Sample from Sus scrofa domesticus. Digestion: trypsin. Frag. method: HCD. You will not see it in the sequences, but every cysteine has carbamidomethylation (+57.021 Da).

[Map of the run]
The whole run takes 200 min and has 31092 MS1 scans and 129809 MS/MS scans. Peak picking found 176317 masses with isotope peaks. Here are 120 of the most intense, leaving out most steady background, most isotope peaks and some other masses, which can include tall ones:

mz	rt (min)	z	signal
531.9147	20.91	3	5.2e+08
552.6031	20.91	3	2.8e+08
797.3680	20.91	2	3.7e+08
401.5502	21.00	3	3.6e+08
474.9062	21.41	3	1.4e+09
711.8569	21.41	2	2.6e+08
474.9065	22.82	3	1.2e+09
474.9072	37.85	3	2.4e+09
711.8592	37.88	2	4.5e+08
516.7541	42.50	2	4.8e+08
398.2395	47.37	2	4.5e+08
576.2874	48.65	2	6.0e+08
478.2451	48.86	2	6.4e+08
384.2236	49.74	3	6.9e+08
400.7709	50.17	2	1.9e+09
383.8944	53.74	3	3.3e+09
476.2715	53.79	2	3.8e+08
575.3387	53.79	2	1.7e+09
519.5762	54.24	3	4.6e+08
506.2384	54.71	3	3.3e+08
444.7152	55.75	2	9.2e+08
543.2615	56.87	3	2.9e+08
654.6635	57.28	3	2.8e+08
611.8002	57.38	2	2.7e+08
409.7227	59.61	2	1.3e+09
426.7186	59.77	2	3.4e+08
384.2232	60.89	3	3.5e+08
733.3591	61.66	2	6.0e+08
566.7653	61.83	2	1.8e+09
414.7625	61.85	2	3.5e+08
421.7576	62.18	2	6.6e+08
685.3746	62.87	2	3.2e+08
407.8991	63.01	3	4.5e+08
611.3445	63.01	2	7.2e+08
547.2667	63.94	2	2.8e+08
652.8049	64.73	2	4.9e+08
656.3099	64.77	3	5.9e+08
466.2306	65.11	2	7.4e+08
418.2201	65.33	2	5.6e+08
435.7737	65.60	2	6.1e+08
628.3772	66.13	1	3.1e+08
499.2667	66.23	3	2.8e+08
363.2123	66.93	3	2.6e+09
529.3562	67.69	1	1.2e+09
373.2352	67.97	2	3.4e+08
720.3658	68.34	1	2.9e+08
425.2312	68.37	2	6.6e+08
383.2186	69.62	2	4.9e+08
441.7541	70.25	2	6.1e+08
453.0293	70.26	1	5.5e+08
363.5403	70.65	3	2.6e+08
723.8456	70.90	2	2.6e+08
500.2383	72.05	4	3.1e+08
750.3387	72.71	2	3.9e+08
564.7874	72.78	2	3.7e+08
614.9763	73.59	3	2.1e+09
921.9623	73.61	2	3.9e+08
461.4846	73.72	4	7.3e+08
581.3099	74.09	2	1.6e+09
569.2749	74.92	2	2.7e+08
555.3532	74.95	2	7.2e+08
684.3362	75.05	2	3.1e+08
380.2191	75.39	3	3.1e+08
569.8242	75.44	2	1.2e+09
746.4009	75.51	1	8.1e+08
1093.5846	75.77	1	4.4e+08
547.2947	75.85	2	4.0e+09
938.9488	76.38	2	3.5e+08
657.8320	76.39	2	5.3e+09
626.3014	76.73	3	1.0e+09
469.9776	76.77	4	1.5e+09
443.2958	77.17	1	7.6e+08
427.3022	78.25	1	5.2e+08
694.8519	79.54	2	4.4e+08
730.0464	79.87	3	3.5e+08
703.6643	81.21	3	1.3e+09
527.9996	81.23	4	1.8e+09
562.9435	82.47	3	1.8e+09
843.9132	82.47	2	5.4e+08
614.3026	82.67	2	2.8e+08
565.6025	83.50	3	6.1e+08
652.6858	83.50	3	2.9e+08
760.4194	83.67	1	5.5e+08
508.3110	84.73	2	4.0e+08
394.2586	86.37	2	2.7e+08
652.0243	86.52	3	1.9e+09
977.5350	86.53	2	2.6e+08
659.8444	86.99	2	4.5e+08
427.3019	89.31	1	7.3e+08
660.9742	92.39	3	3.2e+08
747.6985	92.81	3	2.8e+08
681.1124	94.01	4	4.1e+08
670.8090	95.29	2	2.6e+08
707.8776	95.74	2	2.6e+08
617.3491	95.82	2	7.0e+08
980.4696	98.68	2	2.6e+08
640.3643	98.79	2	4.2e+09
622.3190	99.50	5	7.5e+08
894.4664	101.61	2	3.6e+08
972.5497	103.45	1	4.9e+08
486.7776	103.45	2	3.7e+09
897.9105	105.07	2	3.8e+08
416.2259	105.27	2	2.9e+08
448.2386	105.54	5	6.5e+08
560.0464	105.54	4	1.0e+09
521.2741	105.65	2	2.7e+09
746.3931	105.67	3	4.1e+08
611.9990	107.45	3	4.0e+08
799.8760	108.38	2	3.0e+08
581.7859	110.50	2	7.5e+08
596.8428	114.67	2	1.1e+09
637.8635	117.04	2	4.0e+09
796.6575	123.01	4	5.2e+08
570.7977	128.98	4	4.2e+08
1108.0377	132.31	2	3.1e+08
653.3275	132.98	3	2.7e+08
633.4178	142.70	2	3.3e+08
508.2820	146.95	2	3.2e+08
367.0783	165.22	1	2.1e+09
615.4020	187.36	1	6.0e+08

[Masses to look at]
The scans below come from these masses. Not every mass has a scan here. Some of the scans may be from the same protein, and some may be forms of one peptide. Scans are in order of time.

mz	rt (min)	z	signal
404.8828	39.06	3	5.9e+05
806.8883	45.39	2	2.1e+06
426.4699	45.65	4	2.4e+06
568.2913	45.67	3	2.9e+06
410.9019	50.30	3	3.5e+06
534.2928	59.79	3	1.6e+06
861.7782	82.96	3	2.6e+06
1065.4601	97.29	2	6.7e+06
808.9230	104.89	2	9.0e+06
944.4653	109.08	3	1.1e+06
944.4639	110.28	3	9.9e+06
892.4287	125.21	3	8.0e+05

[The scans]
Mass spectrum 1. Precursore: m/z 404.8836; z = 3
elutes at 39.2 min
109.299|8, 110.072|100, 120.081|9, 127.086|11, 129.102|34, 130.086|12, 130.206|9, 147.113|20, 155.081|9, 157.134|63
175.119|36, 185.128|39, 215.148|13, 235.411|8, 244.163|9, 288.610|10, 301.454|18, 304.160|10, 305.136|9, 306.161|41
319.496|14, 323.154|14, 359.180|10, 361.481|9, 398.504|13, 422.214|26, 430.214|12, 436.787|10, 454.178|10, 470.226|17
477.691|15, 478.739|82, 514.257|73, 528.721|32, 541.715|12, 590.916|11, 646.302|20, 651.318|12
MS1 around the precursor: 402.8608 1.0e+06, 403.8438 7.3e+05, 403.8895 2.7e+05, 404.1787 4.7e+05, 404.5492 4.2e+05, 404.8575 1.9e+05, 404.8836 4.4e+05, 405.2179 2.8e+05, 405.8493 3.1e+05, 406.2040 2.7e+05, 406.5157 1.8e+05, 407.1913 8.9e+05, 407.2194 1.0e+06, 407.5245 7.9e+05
Likeliest peptide: ALAPGRGPGEMR picked at isotope +1, firm
Protein: Protein 4.1 (EPB41L2, A0A8D1ZM33)
Marked peaks: 478.739 is y9^2+, 514.257 is y10^2+, 157.134 is a2, 306.161 is y2, 185.128 is b2, 175.119 is y1, 646.302 is y6, 470.226 is y9-NH3^2+, 319.496 is y9^3+, 430.214 is y8^2+, 127.086 is internal PG-CO, 155.081 is internal PG

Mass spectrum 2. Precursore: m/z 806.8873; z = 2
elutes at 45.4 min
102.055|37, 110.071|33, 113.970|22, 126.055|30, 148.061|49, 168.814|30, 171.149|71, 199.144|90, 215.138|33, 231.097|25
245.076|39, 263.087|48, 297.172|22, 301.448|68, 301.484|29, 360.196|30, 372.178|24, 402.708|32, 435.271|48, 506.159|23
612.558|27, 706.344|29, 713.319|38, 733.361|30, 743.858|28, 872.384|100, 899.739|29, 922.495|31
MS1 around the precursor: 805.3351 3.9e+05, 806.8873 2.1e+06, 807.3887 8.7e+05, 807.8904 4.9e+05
Likeliest peptide: VVVHKETELEEGDE, good
Protein: Protein 4.1 (EPB41L2, A0A8D1ZM33)
Marked peaks: 199.144 is b2, 171.149 is a2, 148.061 is y1, 435.271 is b4, 263.087 is y2, 245.076 is y2-H2O, 102.055 is imm E, 110.071 is imm H, 922.495 is b8, 733.361 is b13^2+, 231.097 is internal ET, 372.178 is internal ELE

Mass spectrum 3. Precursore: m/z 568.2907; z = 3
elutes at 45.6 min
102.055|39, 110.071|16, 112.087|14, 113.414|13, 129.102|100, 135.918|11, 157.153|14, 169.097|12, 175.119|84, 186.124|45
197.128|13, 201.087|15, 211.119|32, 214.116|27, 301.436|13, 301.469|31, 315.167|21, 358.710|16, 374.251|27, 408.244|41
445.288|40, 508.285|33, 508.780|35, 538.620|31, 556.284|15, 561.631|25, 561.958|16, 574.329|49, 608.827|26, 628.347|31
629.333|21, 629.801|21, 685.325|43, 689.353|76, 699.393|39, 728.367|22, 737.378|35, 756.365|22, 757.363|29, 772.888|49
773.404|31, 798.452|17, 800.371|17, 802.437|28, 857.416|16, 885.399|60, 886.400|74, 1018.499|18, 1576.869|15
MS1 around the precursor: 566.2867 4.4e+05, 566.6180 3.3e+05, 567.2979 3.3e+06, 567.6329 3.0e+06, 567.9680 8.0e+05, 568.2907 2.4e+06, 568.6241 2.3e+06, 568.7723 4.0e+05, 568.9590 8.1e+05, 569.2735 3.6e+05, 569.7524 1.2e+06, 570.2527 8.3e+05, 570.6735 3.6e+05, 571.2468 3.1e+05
Likeliest peptide: GKEIQEDTLDEAAKR, firm
Protein: Protein 4.1 (EPB41L2, A0A8D1ZM33)
Marked peaks: 175.119 is y1, 689.353 is y6, 574.329 is y5, 186.124 is b2, 445.288 is y4, 102.055 is imm E, 802.437 is y7, 374.251 is y3, 756.365 is b14-NH3^2+, 629.801 is b11^2+, 315.167 is b3, 1018.499 is y9, 800.371 is b7, 112.087 is imm R-NH3, 169.097 is b2-NH3

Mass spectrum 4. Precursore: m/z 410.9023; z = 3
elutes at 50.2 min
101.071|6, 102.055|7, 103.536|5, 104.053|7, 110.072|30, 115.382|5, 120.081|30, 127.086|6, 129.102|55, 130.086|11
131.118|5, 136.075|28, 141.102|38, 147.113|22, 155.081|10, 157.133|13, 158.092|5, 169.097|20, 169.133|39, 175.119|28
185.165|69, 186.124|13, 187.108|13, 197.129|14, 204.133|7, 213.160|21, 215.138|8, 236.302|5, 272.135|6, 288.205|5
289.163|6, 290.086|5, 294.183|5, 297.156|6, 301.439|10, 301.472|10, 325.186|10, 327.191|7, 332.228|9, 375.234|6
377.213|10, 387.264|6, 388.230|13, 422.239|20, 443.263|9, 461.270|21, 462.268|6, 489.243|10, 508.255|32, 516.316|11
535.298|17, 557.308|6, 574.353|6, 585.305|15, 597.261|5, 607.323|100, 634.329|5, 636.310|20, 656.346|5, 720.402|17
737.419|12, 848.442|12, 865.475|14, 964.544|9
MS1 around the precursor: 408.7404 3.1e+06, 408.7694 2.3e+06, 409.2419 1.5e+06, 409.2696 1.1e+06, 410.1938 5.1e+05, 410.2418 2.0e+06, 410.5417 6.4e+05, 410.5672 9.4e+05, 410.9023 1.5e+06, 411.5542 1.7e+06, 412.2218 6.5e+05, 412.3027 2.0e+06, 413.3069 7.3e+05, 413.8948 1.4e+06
Likeliest peptide: APPVQYIEGKK picked at isotope +1, firm
Protein: Protein 4.1 (EPB41L2, A0A8D1ZM33)
Marked peaks: 129.102 is y1-H2O, 141.102 is a2, 136.075 is imm Y, 147.113 is y1, 461.270 is y4, 422.239 is internal PPVQ, 169.097 is b2, 585.305 is internal PPVQY, 865.475 is y7, 848.442 is y7-NH3, 737.419 is y6, 130.086 is y1-NH3, 325.186 is internal PVQ, 964.544 is y8, 332.228 is y3, 443.263 is y4-H2O, 102.055 is imm E, 574.353 is y5, 101.071 is imm Q, 294.183 is internal PPV, 656.346 is b6

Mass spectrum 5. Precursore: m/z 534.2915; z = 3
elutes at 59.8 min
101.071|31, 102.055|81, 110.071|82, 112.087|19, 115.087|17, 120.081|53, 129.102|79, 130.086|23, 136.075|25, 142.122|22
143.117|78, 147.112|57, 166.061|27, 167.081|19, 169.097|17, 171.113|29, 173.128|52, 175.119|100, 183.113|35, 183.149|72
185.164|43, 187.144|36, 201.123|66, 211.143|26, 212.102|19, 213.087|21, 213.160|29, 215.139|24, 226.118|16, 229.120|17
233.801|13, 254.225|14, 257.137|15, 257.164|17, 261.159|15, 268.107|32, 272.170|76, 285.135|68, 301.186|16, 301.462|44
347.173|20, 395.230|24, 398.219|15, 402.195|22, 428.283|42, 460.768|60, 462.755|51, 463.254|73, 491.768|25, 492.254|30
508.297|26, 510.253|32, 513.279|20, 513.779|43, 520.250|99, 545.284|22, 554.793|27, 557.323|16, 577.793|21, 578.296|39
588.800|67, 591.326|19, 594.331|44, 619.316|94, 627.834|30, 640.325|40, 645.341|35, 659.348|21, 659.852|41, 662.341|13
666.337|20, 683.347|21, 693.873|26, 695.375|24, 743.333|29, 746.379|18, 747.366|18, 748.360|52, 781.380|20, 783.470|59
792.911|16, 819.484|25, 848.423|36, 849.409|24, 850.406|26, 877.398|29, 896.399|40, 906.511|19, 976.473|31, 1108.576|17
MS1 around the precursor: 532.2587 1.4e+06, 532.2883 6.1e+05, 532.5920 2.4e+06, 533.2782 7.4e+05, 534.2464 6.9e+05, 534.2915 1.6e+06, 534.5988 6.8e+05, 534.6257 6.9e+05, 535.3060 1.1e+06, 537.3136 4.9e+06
Likeliest peptide: ITPLSLQTQGSKGDR, firm
Protein: Protein 4.1 (EPB41L2, A0A8D1ZM33)
Marked peaks: 175.119 is y1, 619.316 is y6, 588.800 is y11^2+, 187.144 is a2, 848.423 is y8, 645.341 is y12^2+, 101.071 is imm Q, 976.473 is y9, 693.873 is y13^2+, 215.139 is b2, 545.284 is y10^2+, 347.173 is y3, 112.087 is imm R-NH3, 747.366 is y7
Likely interfering peptide: IVAPISDSPKPPPQR, 3+, precursor 534.64. Ions: 213.160 is b2, 594.331 is y5, 819.484 is y7, 906.511 is y8, 1108.576 is y10

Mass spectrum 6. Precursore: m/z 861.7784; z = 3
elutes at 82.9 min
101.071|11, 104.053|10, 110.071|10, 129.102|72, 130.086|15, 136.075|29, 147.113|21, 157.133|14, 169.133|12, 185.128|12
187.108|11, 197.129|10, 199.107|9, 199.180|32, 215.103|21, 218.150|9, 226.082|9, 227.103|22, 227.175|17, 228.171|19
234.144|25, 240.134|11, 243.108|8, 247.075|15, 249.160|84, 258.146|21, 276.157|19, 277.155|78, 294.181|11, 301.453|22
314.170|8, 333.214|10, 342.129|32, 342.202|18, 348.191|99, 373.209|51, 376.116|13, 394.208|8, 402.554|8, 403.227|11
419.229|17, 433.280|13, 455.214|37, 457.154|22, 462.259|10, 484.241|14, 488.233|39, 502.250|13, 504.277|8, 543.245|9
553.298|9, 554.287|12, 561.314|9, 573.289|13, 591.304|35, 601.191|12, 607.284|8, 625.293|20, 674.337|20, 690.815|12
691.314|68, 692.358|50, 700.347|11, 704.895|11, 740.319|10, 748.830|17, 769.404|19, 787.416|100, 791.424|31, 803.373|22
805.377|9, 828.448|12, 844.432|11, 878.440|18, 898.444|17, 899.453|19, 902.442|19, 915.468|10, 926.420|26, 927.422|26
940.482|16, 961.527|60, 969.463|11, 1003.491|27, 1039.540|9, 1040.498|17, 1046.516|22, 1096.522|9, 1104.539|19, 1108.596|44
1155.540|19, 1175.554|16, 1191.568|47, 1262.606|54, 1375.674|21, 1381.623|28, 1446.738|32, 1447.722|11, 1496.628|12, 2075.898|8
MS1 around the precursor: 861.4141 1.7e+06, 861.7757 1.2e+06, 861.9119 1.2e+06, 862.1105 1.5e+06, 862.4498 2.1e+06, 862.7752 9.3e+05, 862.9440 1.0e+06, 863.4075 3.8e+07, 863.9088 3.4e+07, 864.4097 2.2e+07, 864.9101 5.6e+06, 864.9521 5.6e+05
Likeliest peptide: VDVKEEKPPVSSLEMQPVEEVSK, firm
Protein: Protein 4.1 (EPB41L2, A0A8D1ZM33)
Marked peaks: 787.416 is y7, 277.155 is b5-H2O^2+, 129.102 is y1-H2O, 455.214 is internal PVEE, 591.304 is y5, 234.144 is y2, 1046.516 is y9, 147.113 is y1, 1375.674 is y12, 215.103 is b2, 899.453 is y8-NH3 isotope, 769.404 is b14^2+, 878.440 is y16^2+, 898.444 is y8-NH3, 1175.554 is y10, 130.086 is y1-NH3, 484.241 is internal EEKP, 573.289 is y5-H2O, 828.448 is b7, 554.287 is b5-NH3, 187.108 is a2, 704.895 is b13^2+, 294.181 is internal PPV, 700.347 is b6, 101.071 is imm Q, 104.053 is imm M, 462.259 is y4, 915.468 is y8, 333.214 is y3, 561.314 is b10^2+, 553.298 is b5-H2O, 394.208 is y7^2+, 314.170 is b3
Likely interfering peptide: YIAIASTTVETAEPEK, 2+, precursor 861.95. Ions: 276.157 is y2, 348.191 is b3, 373.209 is y3, 502.250 is y4, 674.337 is y6, 803.373 is y7, 902.442 is y8, 1003.491 is y9, 1104.539 is y10, 1191.568 is y11, 1262.606 is y12, 1446.738 is y14, 1447.722 is b14

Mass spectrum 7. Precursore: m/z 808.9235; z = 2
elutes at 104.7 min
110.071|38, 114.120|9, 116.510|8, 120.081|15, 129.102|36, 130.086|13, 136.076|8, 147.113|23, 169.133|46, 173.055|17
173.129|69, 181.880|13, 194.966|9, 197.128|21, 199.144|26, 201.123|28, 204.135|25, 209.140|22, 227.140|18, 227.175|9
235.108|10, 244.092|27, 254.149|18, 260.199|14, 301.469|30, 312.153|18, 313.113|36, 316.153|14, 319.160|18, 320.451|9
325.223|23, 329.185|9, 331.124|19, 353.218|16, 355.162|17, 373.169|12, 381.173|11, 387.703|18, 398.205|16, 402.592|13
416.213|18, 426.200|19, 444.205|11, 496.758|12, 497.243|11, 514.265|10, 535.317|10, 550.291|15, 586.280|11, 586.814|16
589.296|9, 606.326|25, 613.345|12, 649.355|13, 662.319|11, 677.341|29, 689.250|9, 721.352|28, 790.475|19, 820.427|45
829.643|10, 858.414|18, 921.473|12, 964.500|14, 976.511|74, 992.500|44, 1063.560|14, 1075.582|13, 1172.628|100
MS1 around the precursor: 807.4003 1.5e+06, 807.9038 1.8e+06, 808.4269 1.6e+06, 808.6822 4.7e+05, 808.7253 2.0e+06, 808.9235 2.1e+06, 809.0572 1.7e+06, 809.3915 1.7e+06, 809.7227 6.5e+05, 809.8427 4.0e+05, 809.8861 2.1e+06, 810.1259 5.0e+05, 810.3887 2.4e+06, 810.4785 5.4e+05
Likeliest peptide: SLDGAPVGVVDQSLMK picked at isotope +1, firm
Protein: Protein 4.1 (EPB41L2, A0A8D1ZM33)
Marked peaks: 1172.628 is y11, 976.511 is y9, 173.129 is a2, 820.427 is y7, 992.500 is b11-H2O, 313.113 is internal DQS-H2O, 129.102 is y1-H2O, 721.352 is y6, 201.123 is b2, 244.092 is internal DGA, 606.326 is y5, 147.113 is y1, 331.124 is internal DQS, 426.200 is b5-H2O, 254.149 is internal PVG, 416.213 is a5, 355.162 is b4-H2O, 353.218 is internal PVGV, 586.814 is y11^2+, 316.153 is b3, 130.086 is y1-NH3, 1075.582 is y10, 373.169 is b4, 444.205 is b5, 589.296 is y5-NH3

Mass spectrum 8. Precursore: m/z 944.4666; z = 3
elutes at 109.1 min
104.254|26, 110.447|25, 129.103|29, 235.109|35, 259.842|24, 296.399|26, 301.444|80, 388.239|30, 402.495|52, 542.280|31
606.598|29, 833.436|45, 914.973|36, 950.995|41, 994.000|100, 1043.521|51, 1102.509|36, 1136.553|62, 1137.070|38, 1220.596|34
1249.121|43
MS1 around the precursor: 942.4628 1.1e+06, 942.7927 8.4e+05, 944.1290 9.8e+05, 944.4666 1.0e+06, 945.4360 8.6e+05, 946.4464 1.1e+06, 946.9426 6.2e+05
Likeliest peptide: DFAGPAGEVSAYGPGVVSPAVVQDGDGRR picked at isotope +1, good
Protein: Protein 4.1 (EPB41L2, A0A8D1ZM33)
Marked peaks: 994.000 is y20^2+, 1136.553 is y23^2+, 1043.521 is y21^2+, 833.436 is y17^2+, 1249.121 is y26^2+, 914.973 is y18^2+, 235.109 is a2, 1220.596 is y25^2+, 542.280 is y5-H2O, 388.239 is y3

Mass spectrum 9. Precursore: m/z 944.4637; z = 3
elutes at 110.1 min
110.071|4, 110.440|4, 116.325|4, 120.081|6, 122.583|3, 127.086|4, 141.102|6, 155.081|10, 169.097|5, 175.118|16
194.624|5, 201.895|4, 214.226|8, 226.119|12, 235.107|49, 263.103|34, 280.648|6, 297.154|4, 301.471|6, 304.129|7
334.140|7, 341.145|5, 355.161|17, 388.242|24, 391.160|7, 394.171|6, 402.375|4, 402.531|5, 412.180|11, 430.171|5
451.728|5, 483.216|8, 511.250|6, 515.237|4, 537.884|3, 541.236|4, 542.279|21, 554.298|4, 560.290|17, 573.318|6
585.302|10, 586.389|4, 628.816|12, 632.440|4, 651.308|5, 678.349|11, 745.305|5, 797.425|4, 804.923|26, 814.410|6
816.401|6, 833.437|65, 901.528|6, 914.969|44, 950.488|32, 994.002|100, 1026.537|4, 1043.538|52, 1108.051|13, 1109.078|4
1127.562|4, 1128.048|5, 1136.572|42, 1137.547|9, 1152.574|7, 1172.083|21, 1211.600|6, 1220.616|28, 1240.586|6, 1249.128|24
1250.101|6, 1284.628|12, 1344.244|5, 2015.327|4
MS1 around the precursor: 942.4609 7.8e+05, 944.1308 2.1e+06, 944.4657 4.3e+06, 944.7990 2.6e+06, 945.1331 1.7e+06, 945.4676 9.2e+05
Likeliest peptide: DFAGPAGEVSAYGPGVVSPAVVQDGDGRR picked at isotope +1, firm
Protein: Protein 4.1 (EPB41L2, A0A8D1ZM33)
Marked peaks: 994.002 is y20^2+, 833.437 is y17^2+, 1043.538 is y21^2+, 235.107 is a2, 914.969 is y18^2+, 1136.572 is y23^2+, 263.103 is b2, 950.488 is y19^2+, 1220.616 is y25^2+, 804.923 is y16^2+, 1249.128 is y26^2+, 388.242 is y3, 542.279 is y5-H2O, 1172.083 is y24^2+, 355.161 is internal PAGE, 560.290 is y5, 175.118 is y1, 1108.051 is y22^2+, 1284.628 is y27^2+, 628.816 is y12^2+, 226.119 is internal AGP, 678.349 is y13^2+, 585.302 is y11^2+, 155.081 is internal GP, 334.140 is b3, 391.160 is b4, 1152.574 is y11-NH3, 1211.600 is y25-H2O^2+, 141.102 is internal PA-CO, 120.081 is imm F, 280.648 is y5^2+, 169.097 is internal PA, 1128.048 is y23-NH3^2+, 451.728 is y8^2+, 194.624 is y3^2+, 745.305 is b8, 297.154 is internal AGPA, 1127.562 is y23-H2O^2+, 127.086 is internal GP-CO, 541.236 is b6-H2O

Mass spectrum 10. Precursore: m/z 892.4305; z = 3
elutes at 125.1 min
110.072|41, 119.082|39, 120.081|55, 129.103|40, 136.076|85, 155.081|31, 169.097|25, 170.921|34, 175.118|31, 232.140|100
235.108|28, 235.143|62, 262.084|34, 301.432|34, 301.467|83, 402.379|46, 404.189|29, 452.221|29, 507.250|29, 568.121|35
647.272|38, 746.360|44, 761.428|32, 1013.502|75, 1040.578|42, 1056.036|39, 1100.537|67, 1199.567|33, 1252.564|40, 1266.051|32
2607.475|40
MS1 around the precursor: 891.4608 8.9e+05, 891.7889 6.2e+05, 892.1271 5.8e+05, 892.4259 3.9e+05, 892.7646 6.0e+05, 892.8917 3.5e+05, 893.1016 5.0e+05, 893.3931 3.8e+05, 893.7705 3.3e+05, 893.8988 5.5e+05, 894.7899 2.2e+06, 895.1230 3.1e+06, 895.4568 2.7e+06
Likeliest peptide: DFAGPAGEVSAYGPGVVSPAVVQDGDGR picked at isotope +1, tentative
Protein: Protein 4.1 (EPB41L2, A0A8D1ZM33), if the peptide is right
Marked peaks: 232.140 is y2, 136.076 is imm Y, 1013.502 is y10, 1100.537 is y11, 120.081 is imm F, 647.272 is y6, 175.118 is y1, 404.189 is y4, 507.250 is y10^2+, 235.108 is a2

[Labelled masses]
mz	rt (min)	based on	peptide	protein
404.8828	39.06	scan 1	ALAPGRGPGEMR picked at isotope +1	EPB41L2
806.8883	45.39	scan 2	VVVHKETELEEGDE	EPB41L2
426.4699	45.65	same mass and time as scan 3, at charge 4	GKEIQEDTLDEAAKR	EPB41L2
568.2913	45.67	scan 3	GKEIQEDTLDEAAKR	EPB41L2
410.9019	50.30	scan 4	APPVQYIEGKK picked at isotope +1	EPB41L2
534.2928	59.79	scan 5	ITPLSLQTQGSKGDR	EPB41L2
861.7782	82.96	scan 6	VDVKEEKPPVSSLEMQPVEEVSK	EPB41L2
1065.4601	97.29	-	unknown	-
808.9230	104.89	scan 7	SLDGAPVGVVDQSLMK picked at isotope +1	EPB41L2
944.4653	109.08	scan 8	DFAGPAGEVSAYGPGVVSPAVVQDGDGRR picked at isotope +1	EPB41L2
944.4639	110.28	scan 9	DFAGPAGEVSAYGPGVVSPAVVQDGDGRR picked at isotope +1	EPB41L2
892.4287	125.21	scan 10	DFAGPAGEVSAYGPGVVSPAVVQDGDGR picked at isotope +1 (uncertain)	EPB41L2, if the peptide is right

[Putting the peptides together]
- Scans 1, 2, 3, 4, 5, 6, 7, 8 and 9: 8 peptides of Protein 4.1 (EPB41L2, A0A8D1ZM33). These scans cover residues 142-164, 171-185, 543-587, 595-605, 665-679, 758-769 and 1034-1047 of its 1047 residues. Scan 10 may belong here too.